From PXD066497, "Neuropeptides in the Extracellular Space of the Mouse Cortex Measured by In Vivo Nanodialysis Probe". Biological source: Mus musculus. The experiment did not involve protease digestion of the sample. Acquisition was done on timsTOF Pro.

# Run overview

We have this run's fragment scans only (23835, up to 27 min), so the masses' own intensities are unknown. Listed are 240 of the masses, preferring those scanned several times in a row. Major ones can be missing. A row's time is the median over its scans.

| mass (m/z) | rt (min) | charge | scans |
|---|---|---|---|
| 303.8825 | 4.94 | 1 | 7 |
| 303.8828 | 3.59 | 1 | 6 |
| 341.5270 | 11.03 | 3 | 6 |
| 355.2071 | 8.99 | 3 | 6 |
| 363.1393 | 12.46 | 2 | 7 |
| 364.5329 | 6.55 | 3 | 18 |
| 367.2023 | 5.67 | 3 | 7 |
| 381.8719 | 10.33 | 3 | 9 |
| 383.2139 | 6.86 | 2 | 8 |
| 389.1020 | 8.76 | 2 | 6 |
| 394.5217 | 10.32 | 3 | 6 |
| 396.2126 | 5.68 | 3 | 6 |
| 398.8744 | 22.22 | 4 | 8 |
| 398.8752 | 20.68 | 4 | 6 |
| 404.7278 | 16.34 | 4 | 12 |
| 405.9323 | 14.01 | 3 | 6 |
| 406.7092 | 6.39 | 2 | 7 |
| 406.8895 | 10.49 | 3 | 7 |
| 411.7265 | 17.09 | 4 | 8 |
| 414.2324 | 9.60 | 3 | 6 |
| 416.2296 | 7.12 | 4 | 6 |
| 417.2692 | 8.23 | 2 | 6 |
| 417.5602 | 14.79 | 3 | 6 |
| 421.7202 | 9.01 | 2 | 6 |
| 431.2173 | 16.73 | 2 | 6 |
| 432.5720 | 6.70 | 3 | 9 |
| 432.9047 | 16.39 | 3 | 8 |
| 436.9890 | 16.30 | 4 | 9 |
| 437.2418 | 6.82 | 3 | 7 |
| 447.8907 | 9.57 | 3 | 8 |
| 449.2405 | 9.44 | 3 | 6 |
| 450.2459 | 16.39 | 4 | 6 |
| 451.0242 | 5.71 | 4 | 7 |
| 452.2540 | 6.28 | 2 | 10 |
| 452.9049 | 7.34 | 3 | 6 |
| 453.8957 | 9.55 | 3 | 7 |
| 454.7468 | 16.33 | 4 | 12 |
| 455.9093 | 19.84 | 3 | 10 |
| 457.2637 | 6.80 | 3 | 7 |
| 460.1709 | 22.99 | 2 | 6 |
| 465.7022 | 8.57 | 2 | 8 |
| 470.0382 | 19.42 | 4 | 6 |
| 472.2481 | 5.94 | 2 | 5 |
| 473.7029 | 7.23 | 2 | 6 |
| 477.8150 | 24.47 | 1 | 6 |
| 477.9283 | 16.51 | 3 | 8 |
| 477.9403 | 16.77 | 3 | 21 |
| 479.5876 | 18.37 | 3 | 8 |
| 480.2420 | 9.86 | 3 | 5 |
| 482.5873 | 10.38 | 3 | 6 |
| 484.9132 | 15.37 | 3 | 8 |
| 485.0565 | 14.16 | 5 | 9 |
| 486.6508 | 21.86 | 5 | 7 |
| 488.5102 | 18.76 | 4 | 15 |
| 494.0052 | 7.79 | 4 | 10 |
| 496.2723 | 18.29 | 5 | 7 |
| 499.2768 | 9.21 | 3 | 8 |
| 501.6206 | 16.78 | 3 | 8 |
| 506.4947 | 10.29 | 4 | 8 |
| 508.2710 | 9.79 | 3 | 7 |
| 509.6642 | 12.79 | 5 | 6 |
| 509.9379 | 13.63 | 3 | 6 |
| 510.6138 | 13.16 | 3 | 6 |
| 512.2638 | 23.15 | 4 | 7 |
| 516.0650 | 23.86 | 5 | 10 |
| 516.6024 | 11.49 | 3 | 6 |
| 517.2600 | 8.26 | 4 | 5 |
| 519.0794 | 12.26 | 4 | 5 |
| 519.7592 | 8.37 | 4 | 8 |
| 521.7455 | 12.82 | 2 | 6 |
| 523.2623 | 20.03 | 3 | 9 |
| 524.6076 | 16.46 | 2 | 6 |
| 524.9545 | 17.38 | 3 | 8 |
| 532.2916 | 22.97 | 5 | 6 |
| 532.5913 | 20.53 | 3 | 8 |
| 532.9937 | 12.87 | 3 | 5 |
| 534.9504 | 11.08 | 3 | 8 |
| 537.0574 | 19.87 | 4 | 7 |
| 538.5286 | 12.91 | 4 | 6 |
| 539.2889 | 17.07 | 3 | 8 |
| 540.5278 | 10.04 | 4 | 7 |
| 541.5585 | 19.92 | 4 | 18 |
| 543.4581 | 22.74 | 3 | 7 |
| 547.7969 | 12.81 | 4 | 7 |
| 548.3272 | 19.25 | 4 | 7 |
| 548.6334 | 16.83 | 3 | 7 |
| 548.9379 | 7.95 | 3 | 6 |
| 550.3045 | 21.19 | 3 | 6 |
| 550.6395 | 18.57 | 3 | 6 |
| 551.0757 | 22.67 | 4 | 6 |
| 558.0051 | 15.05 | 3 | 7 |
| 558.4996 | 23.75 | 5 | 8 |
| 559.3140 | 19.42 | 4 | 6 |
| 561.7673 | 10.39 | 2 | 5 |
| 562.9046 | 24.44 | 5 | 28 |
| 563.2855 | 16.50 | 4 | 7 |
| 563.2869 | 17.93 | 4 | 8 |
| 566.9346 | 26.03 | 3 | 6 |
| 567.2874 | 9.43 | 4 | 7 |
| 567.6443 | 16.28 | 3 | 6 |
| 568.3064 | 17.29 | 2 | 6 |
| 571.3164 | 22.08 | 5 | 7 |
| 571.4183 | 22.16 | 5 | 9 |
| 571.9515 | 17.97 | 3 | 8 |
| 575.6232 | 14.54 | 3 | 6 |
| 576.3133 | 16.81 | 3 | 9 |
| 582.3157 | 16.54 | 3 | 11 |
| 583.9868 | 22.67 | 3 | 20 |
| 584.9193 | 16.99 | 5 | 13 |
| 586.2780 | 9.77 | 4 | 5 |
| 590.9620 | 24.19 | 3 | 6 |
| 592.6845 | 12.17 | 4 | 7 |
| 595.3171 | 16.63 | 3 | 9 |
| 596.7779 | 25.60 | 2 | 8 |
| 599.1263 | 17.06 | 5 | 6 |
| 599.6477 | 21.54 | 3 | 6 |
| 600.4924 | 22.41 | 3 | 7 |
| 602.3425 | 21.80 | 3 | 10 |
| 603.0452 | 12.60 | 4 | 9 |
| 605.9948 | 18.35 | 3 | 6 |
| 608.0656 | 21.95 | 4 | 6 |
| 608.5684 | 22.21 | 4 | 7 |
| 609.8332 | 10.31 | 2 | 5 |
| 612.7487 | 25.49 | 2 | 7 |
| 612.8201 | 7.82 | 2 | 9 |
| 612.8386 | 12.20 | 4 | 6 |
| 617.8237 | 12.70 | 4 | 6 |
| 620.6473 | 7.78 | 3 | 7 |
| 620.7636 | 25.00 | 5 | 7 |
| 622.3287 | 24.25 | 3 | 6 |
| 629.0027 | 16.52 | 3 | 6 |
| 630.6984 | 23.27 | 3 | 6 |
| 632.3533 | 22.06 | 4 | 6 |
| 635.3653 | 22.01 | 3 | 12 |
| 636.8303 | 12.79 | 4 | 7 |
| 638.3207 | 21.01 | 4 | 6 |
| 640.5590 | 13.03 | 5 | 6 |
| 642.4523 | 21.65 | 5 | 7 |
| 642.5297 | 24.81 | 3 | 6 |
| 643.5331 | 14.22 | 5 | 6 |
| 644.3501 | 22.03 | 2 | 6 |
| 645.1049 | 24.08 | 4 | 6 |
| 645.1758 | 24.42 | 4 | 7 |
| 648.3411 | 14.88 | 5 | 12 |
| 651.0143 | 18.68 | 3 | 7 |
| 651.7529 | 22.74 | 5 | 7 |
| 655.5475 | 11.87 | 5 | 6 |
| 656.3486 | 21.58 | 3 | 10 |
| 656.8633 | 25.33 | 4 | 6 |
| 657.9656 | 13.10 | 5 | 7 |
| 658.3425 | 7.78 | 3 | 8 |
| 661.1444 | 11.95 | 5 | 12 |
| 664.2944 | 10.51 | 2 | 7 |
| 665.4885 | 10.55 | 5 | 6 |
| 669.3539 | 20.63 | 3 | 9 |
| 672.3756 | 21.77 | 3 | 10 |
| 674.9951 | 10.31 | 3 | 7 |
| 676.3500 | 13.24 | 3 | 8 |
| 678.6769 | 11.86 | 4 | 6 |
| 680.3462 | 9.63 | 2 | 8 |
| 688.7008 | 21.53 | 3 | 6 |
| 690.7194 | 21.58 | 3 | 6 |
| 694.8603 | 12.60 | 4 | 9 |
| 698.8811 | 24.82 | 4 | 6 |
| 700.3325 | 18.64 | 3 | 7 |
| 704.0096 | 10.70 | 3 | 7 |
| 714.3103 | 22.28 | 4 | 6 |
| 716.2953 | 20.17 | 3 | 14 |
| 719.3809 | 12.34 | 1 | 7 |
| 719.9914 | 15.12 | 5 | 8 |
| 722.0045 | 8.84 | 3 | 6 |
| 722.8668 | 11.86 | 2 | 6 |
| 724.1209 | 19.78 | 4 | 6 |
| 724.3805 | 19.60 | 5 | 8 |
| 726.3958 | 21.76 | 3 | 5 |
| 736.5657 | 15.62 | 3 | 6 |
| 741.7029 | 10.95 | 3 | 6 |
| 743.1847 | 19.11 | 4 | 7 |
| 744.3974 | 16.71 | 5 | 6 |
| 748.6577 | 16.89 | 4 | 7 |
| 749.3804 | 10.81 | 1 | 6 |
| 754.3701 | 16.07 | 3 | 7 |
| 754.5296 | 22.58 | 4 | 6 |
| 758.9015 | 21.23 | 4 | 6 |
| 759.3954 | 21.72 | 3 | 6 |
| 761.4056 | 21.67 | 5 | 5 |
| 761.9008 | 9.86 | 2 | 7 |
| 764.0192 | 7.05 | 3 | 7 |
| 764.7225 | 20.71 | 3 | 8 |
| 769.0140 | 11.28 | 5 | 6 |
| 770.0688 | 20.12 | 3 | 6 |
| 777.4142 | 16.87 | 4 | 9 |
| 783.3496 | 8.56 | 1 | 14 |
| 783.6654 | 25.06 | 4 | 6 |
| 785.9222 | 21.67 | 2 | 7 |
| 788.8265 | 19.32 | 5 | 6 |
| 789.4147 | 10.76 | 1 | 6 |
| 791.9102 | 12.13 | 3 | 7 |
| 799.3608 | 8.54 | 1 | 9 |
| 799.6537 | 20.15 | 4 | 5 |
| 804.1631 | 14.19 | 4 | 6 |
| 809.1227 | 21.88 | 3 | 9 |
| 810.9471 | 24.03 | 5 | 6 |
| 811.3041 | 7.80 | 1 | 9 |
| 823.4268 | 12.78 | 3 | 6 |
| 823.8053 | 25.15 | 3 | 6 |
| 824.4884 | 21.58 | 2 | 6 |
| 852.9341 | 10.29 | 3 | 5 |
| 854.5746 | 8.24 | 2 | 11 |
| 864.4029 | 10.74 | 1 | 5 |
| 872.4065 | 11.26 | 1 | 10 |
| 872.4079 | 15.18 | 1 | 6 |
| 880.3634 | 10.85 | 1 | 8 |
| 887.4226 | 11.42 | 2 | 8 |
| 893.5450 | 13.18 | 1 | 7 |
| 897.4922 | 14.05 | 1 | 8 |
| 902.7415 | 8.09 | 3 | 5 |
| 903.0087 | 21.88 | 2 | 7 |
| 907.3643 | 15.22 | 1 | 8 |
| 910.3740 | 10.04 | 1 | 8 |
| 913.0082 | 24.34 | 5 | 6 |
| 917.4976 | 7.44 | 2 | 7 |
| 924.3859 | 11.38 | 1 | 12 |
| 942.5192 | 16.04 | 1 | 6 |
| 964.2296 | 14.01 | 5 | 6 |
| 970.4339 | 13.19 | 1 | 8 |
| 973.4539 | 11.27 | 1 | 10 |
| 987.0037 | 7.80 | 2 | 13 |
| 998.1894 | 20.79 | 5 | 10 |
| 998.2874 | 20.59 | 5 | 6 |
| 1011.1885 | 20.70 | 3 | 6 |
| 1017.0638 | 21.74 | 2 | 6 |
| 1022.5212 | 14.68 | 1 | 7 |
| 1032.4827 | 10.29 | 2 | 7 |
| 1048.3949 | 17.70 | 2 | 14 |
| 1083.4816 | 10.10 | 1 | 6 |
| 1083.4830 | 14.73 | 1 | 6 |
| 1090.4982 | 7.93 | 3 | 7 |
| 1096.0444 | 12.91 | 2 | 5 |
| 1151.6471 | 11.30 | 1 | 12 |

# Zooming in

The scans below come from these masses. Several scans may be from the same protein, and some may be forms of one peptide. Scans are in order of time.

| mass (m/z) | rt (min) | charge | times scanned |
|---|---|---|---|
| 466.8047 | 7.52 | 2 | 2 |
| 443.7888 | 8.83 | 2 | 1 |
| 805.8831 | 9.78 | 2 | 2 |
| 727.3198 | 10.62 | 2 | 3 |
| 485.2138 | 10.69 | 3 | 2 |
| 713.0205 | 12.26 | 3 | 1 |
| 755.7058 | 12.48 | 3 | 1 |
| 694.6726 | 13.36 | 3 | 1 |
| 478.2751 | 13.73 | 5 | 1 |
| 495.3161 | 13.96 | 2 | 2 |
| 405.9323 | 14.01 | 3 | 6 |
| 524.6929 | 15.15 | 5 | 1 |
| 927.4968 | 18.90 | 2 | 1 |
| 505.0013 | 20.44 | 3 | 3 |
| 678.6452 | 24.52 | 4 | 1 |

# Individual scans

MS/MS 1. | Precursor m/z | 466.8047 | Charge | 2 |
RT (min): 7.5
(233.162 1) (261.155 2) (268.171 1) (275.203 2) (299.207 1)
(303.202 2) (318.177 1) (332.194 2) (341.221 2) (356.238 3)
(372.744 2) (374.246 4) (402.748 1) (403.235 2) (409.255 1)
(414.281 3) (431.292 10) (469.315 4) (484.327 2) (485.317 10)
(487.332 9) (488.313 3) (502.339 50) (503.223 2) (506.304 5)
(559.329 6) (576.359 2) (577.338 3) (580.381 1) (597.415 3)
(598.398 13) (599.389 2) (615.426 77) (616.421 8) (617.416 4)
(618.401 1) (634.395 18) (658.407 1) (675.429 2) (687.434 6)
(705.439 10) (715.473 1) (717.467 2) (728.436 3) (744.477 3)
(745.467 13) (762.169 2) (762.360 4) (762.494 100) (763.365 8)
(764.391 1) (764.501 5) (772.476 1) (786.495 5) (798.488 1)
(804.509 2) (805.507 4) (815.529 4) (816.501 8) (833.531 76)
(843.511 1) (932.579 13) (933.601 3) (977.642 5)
Assigned peaks: 275.203 y2; 502.339 y4; 615.426 y5; 762.494 y6; 833.531 y7; 318.177 b3; 658.407 b6; 786.495 b7; 414.281 y3-NH3; 485.317 y4-NH3; 598.398 y5-NH3; 745.467 y6-NH3; 816.501 y7-NH3; 332.194 internal AFL; 356.238 internal ARK
Possible sequences: {"VAFLARKK": "very high, 99%"}
From: Cell cycle exit and neuronal differentiation protein 1 (Cend1, Q9JKC6)

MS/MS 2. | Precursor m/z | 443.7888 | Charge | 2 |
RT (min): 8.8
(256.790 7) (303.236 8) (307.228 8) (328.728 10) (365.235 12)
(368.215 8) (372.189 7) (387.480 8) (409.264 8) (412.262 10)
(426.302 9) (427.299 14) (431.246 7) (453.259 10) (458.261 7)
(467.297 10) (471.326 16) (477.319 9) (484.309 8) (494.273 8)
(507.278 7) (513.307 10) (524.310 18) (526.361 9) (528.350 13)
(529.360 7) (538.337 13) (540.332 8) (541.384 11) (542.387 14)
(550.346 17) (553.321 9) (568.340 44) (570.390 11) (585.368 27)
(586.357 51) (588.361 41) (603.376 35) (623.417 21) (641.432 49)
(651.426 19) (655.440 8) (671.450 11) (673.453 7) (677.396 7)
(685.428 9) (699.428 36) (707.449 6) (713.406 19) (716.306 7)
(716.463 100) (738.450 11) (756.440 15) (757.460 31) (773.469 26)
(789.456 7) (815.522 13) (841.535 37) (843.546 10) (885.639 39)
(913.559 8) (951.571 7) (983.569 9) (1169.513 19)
Assigned peaks: 588.361 y5; 716.463 y6; 815.522 y7; 427.299 b4; 528.350 b5; 641.432 b6; 699.428 y6-NH3; 623.417 b6-H2O; 738.450 b7-NH3; 471.326 internal KKTL
Possible sequences: {"AVKKTLNI": "very high, 99%"}
From: Pyruvate dehydrogenase E1 component subunit beta, mitochondrial (Pdhb, Q9D051)

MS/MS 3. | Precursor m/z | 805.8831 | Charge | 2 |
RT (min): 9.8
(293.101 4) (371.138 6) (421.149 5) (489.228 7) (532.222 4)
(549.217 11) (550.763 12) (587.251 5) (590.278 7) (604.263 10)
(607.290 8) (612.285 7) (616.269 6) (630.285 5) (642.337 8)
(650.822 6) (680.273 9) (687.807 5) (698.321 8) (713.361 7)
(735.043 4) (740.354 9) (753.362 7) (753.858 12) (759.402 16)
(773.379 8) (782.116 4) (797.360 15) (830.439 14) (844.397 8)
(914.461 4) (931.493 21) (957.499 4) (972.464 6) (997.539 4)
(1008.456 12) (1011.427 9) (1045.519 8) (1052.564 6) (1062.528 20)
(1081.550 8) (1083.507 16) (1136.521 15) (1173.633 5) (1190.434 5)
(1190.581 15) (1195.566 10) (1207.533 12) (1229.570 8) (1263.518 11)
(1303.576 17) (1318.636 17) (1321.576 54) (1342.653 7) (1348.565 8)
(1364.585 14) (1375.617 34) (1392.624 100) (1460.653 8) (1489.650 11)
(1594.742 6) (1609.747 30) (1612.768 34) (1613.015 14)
Assigned peaks: 759.402 y7; 830.439 y8; 931.493 y9; 1062.528 y10; 1190.581 y11; 1318.636 y12; 549.217 b4; 680.273 b5; 1008.456 b8; 1136.521 b9; 1207.533 b10; 1321.576 b11; 1392.624 b12; 753.362 b13^2+; 914.461 y9-NH3; 1045.519 y10-NH3; 650.822 y12-H2O^2+; 1303.576 b11-H2O; 1375.617 b12-NH3; 687.807 b12-H2O^2+; 797.360 parent-NH3^2+; 753.858 b13^2+ isotope
Possible sequences: {"YEQQMTARQANALS": "very high, 99%"}
From: CREB-regulated transcription coactivator 1 (Crtc1, Q68ED7)

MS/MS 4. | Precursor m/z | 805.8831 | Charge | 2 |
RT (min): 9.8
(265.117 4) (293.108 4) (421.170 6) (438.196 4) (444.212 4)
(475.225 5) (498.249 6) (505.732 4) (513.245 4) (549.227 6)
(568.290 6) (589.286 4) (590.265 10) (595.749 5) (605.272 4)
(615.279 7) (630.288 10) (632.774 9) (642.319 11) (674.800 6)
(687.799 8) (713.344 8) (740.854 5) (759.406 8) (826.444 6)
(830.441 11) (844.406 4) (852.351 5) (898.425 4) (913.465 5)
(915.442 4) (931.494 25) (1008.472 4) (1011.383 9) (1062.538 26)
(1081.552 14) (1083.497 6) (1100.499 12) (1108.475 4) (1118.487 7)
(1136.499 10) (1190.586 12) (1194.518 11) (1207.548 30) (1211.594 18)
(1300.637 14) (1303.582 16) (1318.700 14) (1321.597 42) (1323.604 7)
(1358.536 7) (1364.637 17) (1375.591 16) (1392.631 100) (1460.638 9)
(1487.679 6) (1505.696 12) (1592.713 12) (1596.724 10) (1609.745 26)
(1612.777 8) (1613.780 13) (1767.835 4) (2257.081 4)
Same precursor as scan 3 and at about the same time. The peaks in common include that scan's b10, b11, b12, y7, y8, y9, y10 and y11.
Assigned peaks: 759.406 y7; 830.441 y8; 931.494 y9; 1062.538 y10; 1190.586 y11; 293.108 b2; 421.170 b3; 549.227 b4; 852.351 b7; 1008.472 b8; 1136.499 b9; 1207.548 b10; 1321.597 b11; 1392.631 b12; 1505.696 b13; 913.465 y9-H2O; 1300.637 y12-H2O; 1118.487 b9-H2O; 1303.582 b11-H2O; 1375.591 b12-NH3; 687.799 b12-H2O^2+; 1487.679 b13-H2O; 265.117 a2; 1364.637 a12
Possible sequences: {"YEQQMTARQANALS": "very high, 99%"}
From: CREB-regulated transcription coactivator 1 (Crtc1, Q68ED7)

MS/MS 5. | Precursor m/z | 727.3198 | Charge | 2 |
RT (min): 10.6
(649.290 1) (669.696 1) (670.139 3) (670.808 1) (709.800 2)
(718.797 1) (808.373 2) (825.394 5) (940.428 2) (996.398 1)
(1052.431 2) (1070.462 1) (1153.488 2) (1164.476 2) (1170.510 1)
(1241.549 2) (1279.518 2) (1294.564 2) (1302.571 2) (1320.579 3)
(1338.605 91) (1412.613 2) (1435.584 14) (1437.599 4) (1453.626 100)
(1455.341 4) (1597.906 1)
Assigned peaks: 825.394 y6; 940.428 y7; 1170.510 y9; 1241.549 y10; 1338.605 y11; 1164.476 b10; 1279.518 b11; 808.373 y6-NH3; 1052.431 y8-NH3; 1153.488 y9-NH3; 1320.579 y11-H2O; 718.797 parent-NH3^2+; 1453.626 parent
Possible sequences: {"DPATEDTFRMDR": "very high, 99%"}
From: CREB-regulated transcription coactivator 1 (Crtc1, Q68ED7)

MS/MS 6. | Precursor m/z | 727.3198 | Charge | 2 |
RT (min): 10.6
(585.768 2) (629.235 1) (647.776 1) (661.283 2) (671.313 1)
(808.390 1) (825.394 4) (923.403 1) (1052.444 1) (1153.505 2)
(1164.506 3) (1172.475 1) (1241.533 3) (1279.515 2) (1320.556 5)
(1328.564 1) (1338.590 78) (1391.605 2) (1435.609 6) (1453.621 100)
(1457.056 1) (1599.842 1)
The same precursor as scan 5 and at about the same time. Shared peaks include scan 5's b11, y6, y10 and y11.
Assigned peaks: 825.394 y6; 585.768 y9^2+; 1241.533 y10; 1338.590 y11; 629.235 b6; 1164.506 b10; 1279.515 b11; 808.390 y6-NH3; 923.403 y7-NH3; 1052.444 y8-NH3; 1153.505 y9-NH3; 661.283 y11-NH3^2+; 1453.621 parent
Possible sequences: {"DPATEDTFRMDR": "high, 90%"}
From: CREB-regulated transcription coactivator 1 (Crtc1, Q68ED7)

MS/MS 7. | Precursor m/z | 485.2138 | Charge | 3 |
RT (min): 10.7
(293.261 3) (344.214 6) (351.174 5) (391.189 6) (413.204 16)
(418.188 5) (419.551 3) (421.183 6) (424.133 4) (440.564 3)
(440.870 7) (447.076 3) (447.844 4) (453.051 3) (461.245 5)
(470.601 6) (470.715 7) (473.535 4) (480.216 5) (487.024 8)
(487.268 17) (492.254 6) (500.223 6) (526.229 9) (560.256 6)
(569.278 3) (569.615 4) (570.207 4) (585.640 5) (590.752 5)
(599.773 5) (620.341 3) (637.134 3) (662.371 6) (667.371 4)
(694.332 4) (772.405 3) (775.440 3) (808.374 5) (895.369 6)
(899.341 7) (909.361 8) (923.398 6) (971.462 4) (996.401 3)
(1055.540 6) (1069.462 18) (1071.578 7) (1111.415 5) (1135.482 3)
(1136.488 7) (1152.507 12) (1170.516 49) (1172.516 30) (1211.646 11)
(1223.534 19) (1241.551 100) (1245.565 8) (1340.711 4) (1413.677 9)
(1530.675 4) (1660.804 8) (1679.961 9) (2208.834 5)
Assigned peaks: 421.183 y3; 413.204 y6^2+; 470.715 y7^2+; 1069.462 y8; 1170.516 y9; 1241.551 y10; 560.256 y4-NH3; 808.374 y6-NH3; 923.398 y7-NH3; 526.229 y8-H2O^2+; 1152.507 y9-H2O; 1223.534 y10-H2O
Possible sequences: {"DPATEDTFRMDR": "very high, 99%"}
From: CREB-regulated transcription coactivator 1 (Crtc1, Q68ED7)

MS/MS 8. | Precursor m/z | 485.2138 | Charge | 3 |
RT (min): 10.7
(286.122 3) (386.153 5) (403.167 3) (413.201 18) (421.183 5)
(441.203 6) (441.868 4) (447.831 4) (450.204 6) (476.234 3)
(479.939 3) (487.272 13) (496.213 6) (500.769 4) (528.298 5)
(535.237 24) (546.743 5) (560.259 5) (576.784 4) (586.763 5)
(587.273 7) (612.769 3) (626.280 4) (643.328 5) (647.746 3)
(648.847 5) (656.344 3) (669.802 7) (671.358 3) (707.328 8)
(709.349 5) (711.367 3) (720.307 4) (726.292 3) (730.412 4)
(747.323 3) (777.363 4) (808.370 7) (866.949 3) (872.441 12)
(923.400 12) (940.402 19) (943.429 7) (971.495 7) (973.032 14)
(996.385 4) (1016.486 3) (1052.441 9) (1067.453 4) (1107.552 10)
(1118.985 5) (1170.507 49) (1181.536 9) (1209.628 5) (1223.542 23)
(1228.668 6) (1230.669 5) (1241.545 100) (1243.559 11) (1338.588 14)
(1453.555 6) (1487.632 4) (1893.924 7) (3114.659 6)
Same precursor as scan 7 and at about the same time. Recurring here: scan 7's y3, y6^2+, y9 and y10.
Assigned peaks: 421.183 y3; 413.201 y6^2+; 535.237 y8^2+; 1170.507 y9; 1241.545 y10; 1338.588 y11; 669.802 y11^2+; 403.167 y3-H2O; 560.259 y4-NH3; 707.328 y5-NH3; 808.370 y6-NH3; 923.400 y7-NH3; 1052.441 y8-NH3; 1223.542 y10-H2O; 612.769 y10-NH3^2+
Possible sequences: {"DPATEDTFRMDR": "very high, 99%"}
From: CREB-regulated transcription coactivator 1 (Crtc1, Q68ED7)

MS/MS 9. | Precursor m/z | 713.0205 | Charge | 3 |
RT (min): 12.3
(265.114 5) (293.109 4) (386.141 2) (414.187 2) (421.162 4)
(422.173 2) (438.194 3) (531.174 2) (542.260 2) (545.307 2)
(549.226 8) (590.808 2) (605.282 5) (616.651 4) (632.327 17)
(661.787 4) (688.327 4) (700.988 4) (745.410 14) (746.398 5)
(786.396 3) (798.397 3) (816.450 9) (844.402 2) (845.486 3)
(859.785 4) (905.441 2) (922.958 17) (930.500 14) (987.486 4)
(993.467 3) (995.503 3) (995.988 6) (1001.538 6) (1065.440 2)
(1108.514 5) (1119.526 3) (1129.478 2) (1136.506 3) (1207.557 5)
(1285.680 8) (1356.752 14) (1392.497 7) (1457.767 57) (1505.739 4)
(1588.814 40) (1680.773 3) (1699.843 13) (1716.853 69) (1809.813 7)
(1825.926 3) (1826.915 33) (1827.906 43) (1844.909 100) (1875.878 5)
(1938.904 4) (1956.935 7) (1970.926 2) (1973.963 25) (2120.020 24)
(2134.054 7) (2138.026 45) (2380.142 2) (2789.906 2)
Relative to scan 3, the neutral mass is about 526.29 Da heavier. The peaks in common include that scan's b4, b9 and b10. Shifted by that mass: that scan's y7 to 1285.680 (y11 here), y8 to 1356.752 (y12 here), y9 to 1457.767 (y13 here), y10 to 1588.814 (y14 here), y11 to 1716.853 (y15 here).
Assigned peaks: 545.307 y4; 632.327 y5; 745.410 y6; 816.450 y7; 930.500 y8; 1001.538 y9; 1285.680 y11; 1356.752 y12; 1457.767 y13; 1588.814 y14; 1716.853 y15; 1844.909 y16; 922.958 y16^2+; 1973.963 y17; 987.486 y17^2+; 293.109 b2; 421.162 b3; 549.226 b4; 1136.506 b9; 1207.557 b10; 1505.739 b13; 995.503 b17^2+; 786.396 y14-NH3^2+; 1699.843 y15-NH3; 1826.915 y16-H2O; 1827.906 y16-NH3; 1956.935 y17-NH3; 265.114 a2; 1108.514 a9
Possible sequences: {"YEQQMTARQANALSRQLE": "very high, 99%"}
From: CREB-regulated transcription coactivator 1 (Crtc1, Q68ED7)

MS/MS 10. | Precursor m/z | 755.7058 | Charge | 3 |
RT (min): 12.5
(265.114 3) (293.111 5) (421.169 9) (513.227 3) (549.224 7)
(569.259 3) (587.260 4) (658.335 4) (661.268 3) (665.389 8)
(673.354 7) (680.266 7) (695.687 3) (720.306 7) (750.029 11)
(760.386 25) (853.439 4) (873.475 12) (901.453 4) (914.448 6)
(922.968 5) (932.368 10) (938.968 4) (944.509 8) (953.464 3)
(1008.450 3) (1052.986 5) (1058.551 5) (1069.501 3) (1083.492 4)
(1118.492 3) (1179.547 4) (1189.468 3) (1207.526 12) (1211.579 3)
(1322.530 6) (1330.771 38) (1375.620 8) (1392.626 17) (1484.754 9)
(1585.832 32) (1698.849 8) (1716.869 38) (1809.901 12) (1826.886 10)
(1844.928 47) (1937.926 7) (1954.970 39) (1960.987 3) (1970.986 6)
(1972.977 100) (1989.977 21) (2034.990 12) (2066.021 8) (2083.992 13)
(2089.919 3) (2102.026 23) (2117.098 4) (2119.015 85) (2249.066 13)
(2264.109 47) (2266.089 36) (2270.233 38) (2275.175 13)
Relative to scan 9, the neutral mass is about 128.06 Da heavier. Recurring here: scan 9's b2, b3 and b4. Shifted by that mass: scan 9's y4 to 673.354 (y5 here), y5 to 760.386 (y6 here), y6 to 873.475 (y7 here), y7 to 944.509 (y8 here), y8 to 1058.551 (y9 here).
Assigned peaks: 673.354 y5; 760.386 y6; 873.475 y7; 944.509 y8; 1058.551 y9; 1585.832 y14; 1716.869 y15; 1844.928 y16; 922.968 y16^2+; 1972.977 y17; 658.335 y17^3+; 2102.026 y18; 293.111 b2; 421.169 b3; 549.224 b4; 680.266 b5; 1008.450 b8; 1392.626 b12; 1989.977 b17; 2119.015 b18; 1698.849 y15-H2O; 914.448 y16-NH3^2+; 1954.970 y17-H2O; 1118.492 b9-H2O; 265.114 a2; 750.029 parent-NH3^3+
Possible sequences: {"YEQQMTARQANALSRQLEQ": "very high, 99%"}
From: CREB-regulated transcription coactivator 1 (Crtc1, Q68ED7)

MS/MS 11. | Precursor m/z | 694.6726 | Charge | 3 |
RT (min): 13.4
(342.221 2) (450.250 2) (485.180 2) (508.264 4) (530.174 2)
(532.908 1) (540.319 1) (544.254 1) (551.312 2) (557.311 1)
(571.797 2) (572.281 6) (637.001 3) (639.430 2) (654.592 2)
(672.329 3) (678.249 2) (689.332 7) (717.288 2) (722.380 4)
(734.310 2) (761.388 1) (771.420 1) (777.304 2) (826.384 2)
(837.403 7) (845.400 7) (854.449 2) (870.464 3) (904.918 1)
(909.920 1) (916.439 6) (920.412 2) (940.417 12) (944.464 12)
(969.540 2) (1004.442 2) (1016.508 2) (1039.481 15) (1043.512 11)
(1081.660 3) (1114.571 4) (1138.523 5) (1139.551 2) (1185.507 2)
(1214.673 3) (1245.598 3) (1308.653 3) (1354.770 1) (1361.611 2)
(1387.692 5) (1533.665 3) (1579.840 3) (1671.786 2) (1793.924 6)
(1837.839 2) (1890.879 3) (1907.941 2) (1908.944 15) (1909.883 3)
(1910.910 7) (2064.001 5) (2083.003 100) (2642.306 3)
Assigned peaks: 551.312 y5; 722.380 y7; 837.403 y8; 940.417 y9; 1039.481 y10; 1793.924 y17; 1908.944 y18; 717.288 b6; 845.400 b7; 944.464 b8; 1043.512 b9; 571.797 b10^2+; 1245.598 b11; 909.920 b17-H2O^2+; 342.221 internal GRK
Possible sequences: {"(ac)-MDSQGRKVVVCDNGTGFVK": "very high, 99%"}
From: Actin-related protein 2 (Actr2, P61161)

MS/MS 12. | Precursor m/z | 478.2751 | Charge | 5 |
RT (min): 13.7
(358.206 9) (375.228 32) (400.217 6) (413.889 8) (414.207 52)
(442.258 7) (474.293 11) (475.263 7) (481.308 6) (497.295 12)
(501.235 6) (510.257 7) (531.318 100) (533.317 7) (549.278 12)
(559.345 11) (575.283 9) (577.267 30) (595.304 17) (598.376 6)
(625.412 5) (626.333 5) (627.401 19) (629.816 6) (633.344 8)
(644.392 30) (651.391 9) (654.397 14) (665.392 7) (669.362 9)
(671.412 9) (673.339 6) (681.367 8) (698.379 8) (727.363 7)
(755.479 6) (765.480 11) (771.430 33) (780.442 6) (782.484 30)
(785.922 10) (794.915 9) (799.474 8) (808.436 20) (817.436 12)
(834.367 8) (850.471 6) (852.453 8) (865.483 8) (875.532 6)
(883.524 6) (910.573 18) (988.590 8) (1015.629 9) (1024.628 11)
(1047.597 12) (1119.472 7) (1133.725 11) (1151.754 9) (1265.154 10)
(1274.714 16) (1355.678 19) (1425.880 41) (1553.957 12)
Assigned peaks: 375.228 y3; 474.293 y4; 531.318 y5; 644.392 y6; 1425.880 y13; 1553.957 y14; 414.207 b3; 577.267 b4; 834.367 b6; 510.257 b8^2+; 808.436 b13^2+; 358.206 y3-NH3; 755.479 y7-NH3; 883.524 y8-H2O; 501.235 b8-H2O^2+
Possible sequences: {"RQEYQEKGVRVLEKLGVTVR": "high, 90%"}
From: Actin-related protein 2 (Actr2, P61161)

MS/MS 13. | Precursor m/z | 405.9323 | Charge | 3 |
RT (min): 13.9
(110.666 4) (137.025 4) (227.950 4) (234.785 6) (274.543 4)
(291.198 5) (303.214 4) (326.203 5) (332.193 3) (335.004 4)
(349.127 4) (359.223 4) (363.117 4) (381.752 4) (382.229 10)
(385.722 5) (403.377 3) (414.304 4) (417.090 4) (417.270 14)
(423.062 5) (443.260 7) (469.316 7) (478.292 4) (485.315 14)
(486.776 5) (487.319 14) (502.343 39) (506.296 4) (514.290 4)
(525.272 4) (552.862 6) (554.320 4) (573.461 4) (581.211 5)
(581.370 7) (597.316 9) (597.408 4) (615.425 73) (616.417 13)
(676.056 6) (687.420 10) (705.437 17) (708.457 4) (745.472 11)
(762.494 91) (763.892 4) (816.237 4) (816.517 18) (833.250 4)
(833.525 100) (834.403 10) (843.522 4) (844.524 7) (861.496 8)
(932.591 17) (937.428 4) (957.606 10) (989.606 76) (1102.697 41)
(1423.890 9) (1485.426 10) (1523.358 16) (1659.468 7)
Compared with scan 1, this peptide measures about 283.18 Da heavier. Recurring here: scan 1's y4, y5, y6 and y7.
Assigned peaks: 502.343 y4; 615.425 y5; 762.494 y6; 381.752 y6^2+; 833.525 y7; 417.270 y7^2+; 932.591 y8; 989.606 y9; 1102.697 y10; 485.315 y4-NH3; 745.472 y6-NH3; 816.517 y7-NH3; 332.193 internal AFL
Possible sequences: {"ILGVAFLARKK": "very high, 98%"}
From: Cell cycle exit and neuronal differentiation protein 1 (Cend1, Q9JKC6)

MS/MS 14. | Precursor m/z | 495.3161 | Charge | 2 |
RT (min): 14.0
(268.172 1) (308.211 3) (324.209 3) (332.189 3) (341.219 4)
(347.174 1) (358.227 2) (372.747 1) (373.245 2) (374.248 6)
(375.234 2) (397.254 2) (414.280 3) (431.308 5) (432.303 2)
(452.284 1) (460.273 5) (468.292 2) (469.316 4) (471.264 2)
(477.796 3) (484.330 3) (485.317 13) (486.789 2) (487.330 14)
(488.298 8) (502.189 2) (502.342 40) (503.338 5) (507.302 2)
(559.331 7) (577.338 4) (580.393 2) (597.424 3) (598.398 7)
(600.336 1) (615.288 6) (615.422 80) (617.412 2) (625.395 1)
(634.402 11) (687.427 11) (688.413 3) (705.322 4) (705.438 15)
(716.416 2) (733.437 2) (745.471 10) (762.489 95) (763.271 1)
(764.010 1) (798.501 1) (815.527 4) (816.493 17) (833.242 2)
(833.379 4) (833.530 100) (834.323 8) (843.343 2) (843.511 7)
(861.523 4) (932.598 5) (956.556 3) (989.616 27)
Relative to scan 1, this peptide measures about 57.02 Da heavier. Shared peaks include scan 1's y4, y5, y6 and y7. Shifted by that mass: scan 1's b7 to 843.511 (b8 here).
Assigned peaks: 431.308 y3; 502.342 y4; 615.422 y5; 308.211 y5^2+; 762.489 y6; 833.530 y7; 932.598 y8; 559.331 b6; 843.511 b8; 414.280 y3-NH3; 484.330 y4-H2O; 485.317 y4-NH3; 598.398 y5-NH3; 745.471 y6-NH3; 373.245 y6-NH3^2+; 816.493 y7-NH3; 989.616 parent; 488.298 internal FLAR
Possible sequences: {"GVAFLARKK": "very high, 99%"}
From: Cell cycle exit and neuronal differentiation protein 1 (Cend1, Q9JKC6)

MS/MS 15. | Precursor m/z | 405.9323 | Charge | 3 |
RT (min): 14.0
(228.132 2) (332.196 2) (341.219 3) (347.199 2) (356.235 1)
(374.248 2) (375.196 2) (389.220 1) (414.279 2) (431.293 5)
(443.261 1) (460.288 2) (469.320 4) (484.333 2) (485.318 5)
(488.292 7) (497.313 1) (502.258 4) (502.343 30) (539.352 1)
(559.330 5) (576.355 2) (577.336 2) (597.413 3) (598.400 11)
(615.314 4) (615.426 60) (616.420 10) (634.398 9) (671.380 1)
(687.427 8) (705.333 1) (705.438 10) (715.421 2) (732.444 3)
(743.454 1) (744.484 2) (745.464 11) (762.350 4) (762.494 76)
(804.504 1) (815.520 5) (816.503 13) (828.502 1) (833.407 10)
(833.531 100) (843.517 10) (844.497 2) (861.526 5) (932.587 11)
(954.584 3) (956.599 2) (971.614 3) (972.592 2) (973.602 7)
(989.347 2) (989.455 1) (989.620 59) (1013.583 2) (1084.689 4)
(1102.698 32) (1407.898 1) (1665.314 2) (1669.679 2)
The same precursor as scan 13 and at about the same time. Recurring here: that scan's y4, y5, y6, y7, y9 and y10.
Assigned peaks: 502.343 y4; 615.426 y5; 762.494 y6; 833.531 y7; 989.620 y9; 1102.698 y10; 414.279 y3-NH3; 484.333 y4-H2O; 485.318 y4-NH3; 598.400 y5-NH3; 745.464 y6-NH3; 816.503 y7-NH3; 972.592 y9-NH3; 228.132 internal GVA; 332.196 internal AFL; 341.219 internal LGVA; 469.320 internal LARK; 488.292 internal FLAR
Possible sequences: {"ILGVAFLARKK": "very high, 98%"}
From: Cell cycle exit and neuronal differentiation protein 1 (Cend1, Q9JKC6)

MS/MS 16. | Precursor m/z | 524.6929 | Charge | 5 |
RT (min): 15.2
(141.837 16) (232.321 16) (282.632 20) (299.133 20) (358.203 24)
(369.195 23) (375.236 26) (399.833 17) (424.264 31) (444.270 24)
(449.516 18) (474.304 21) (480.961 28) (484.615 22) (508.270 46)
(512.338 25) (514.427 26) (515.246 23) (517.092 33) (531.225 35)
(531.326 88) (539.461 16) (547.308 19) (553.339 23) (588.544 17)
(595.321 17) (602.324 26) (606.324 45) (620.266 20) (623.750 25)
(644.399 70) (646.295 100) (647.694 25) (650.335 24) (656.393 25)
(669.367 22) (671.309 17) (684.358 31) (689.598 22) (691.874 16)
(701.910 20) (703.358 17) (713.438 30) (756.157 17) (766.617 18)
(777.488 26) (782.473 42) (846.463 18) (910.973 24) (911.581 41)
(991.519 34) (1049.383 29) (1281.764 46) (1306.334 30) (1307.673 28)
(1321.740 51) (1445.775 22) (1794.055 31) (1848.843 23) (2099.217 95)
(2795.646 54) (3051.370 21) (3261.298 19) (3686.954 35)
Compared with scan 12, the neutral mass is about 232.09 Da heavier. Shared peaks include that scan's y3, y4, y5 and y6. Moved by the same mass: scan 12's b3 to 646.295 (b5 here).
Assigned peaks: 375.236 y3; 474.304 y4; 531.326 y5; 644.399 y6; 713.438 y13^2+; 777.488 y14^2+; 646.295 b5; 358.203 y3-NH3; 1794.055 y16-NH3
Possible sequences: {"MTRQEYQEKGVRVLEKLGVTVR": "high, 90%"}
From: Actin-related protein 2 (Actr2, P61161)

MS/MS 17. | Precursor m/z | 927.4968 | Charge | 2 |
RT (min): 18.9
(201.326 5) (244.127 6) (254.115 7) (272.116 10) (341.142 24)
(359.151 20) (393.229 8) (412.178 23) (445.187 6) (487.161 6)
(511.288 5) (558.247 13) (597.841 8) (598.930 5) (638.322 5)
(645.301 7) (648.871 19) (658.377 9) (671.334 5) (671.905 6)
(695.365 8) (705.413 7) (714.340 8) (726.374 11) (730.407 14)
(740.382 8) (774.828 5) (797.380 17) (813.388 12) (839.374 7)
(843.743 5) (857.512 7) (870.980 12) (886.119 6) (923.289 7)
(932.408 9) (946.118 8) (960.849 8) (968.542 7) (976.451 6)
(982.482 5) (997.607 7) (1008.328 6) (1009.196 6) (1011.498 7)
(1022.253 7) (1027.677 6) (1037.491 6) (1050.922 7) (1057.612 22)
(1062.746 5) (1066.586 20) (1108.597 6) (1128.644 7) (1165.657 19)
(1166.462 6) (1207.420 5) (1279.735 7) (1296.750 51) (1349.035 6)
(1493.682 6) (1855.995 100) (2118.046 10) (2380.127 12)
Assigned peaks: 857.512 y8; 1057.612 y10; 1128.644 y11; 1296.750 y13; 648.871 y13^2+; 870.980 y18^2+; 359.151 b4; 558.247 b6; 797.380 b9; 1279.735 y13-NH3; 254.115 b3-H2O; 341.142 b4-H2O; 412.178 b5-H2O; 244.127 a3
Possible sequences: {"(ac)-ASASAQPAALSAEQAKVVL": "high, 90%"}
From: Protein C10 (Grcc10, O35127)

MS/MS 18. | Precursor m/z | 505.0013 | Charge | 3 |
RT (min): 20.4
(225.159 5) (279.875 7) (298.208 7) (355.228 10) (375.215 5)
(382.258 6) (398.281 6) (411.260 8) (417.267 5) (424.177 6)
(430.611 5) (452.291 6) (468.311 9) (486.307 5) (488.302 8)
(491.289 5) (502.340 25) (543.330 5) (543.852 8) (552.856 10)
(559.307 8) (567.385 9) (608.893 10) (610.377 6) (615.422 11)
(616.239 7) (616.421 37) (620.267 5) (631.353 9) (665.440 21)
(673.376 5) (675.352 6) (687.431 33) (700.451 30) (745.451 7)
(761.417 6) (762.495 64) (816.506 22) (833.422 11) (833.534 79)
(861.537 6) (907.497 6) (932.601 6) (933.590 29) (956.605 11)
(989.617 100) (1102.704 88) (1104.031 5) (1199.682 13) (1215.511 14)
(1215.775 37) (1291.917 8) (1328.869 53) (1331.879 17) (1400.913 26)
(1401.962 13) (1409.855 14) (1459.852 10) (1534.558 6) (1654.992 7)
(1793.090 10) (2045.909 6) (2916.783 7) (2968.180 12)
Against scan 13, this peptide measures about 297.21 Da heavier. Recurring here: scan 13's y4, y5, y6, y7, y7^2+, y8, y9 and y10.
Assigned peaks: 502.340 y4; 615.422 y5; 762.495 y6; 833.534 y7; 417.267 y7^2+; 932.601 y8; 989.617 y9; 1102.704 y10; 1215.775 y11; 1328.869 y12; 700.451 y13^2+; 298.208 b3; 745.451 y6-NH3; 816.506 y7-NH3; 543.330 y10-NH3^2+
Possible sequences: {"IALILGVAFLARKK": "very high, 99%"}
From: Cell cycle exit and neuronal differentiation protein 1 (Cend1, Q9JKC6)

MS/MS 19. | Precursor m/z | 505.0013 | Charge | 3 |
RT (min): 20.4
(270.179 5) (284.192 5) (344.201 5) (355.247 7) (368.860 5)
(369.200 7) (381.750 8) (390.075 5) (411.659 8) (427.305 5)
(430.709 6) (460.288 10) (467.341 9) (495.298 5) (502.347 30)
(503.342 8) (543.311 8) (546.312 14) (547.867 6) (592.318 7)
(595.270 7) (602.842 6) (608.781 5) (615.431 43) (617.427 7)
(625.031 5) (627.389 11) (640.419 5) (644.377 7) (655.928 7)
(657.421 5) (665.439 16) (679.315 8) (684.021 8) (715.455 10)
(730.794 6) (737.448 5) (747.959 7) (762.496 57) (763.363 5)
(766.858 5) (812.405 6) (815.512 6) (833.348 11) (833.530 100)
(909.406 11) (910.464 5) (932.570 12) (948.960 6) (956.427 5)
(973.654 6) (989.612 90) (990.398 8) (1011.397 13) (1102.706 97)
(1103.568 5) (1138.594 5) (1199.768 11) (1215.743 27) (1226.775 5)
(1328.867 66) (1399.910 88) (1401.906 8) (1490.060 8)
Same precursor as scan 18 and at about the same time. Shared peaks include scan 18's y4, y5, y6, y7, y9, y10 and y12.
Assigned peaks: 502.347 y4; 615.431 y5; 762.496 y6; 381.750 y6^2+; 833.530 y7; 989.612 y9; 1102.706 y10; 1328.867 y12; 1399.910 y13; 270.179 internal LGV
Possible sequences: {"IALILGVAFLARKK": "very high, 99%"}
From: Cell cycle exit and neuronal differentiation protein 1 (Cend1, Q9JKC6)

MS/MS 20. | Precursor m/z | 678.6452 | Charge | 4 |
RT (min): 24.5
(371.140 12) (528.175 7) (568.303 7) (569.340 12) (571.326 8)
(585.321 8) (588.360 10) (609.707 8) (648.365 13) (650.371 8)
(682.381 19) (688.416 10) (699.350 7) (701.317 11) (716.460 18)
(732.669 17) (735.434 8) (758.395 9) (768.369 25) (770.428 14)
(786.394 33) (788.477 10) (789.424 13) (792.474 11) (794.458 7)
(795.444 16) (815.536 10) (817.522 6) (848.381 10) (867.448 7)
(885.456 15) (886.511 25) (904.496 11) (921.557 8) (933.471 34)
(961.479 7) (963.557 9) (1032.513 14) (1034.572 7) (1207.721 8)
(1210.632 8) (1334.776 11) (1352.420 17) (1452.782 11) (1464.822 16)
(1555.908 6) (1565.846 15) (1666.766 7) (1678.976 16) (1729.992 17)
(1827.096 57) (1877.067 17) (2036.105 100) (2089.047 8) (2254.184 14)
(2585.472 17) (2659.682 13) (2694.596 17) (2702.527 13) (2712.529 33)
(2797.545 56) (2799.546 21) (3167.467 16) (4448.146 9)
Against scan 2, the neutral mass is about 1824.99 Da heavier. Shared peaks include scan 2's y5, y6 and y7.
Assigned peaks: 588.360 y5; 716.460 y6; 815.536 y7; 1827.096 y16; 609.707 y16^3+; 585.321 b5; 699.350 b6; 786.394 b7; 885.456 b8; 1452.782 b13; 1565.846 b14; 568.303 b5-NH3; 768.369 b7-H2O; 867.448 b8-H2O; 904.496 b16-H2O^2+; 758.395 a7
Possible sequences: {"KVLEDNSVPQVKDIIFAVKKTLNI": "high, 90%"}
From: Pyruvate dehydrogenase E1 component subunit beta, mitochondrial (Pdhb, Q9D051)

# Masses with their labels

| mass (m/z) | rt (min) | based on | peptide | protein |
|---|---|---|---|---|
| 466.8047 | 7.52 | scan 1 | VAFLARKK | Cend1 |
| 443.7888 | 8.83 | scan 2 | AVKKTLNI | Pdhb |
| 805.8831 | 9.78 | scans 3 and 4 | YEQQMTARQANALS | Crtc1 |
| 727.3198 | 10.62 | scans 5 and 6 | DPATEDTFRMDR | Crtc1 |
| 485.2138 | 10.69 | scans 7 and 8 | DPATEDTFRMDR | Crtc1 |
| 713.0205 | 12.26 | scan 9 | YEQQMTARQANALSRQLE | Crtc1 |
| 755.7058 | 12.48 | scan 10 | YEQQMTARQANALSRQLEQ | Crtc1 |
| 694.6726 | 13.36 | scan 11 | (ac)-MDSQGRKVVVCDNGTGFVK | Actr2 |
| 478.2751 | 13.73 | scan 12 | RQEYQEKGVRVLEKLGVTVR | Actr2 |
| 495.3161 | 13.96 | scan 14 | GVAFLARKK | Cend1 |
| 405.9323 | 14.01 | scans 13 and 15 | ILGVAFLARKK | Cend1 |
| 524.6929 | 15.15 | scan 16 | MTRQEYQEKGVRVLEKLGVTVR | Actr2 |
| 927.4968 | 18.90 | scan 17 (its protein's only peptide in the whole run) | (ac)-ASASAQPAALSAEQAKVVL | Grcc10 (rests on one peptide) |
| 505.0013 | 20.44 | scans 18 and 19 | IALILGVAFLARKK | Cend1 |
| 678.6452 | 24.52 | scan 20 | KVLEDNSVPQVKDIIFAVKKTLNI | Pdhb |

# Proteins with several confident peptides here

- Scans 1, 13, 14, 15, 18 and 19: 4 peptides of Cell cycle exit and neuronal differentiation protein 1 (Cend1, Q9JKC6). These scans cover residues 136-149 of its 149 residues.
- Scans 2 and 20: 2 peptides of Pyruvate dehydrogenase E1 component subunit beta, mitochondrial (Pdhb, Q9D051). These scans cover residues 336-359 of its 359 residues.
- Scans 3, 4, 5, 6, 7, 8, 9 and 10: 4 peptides of CREB-regulated transcription coactivator 1 (Crtc1, Q68ED7). These scans cover residues 485-503 and 618-629 of its 630 residues.
- Scans 11, 12 and 16: 3 peptides of Actin-related protein 2 (Actr2, P61161). These scans cover residues 1-19 and 373-394 of its 394 residues.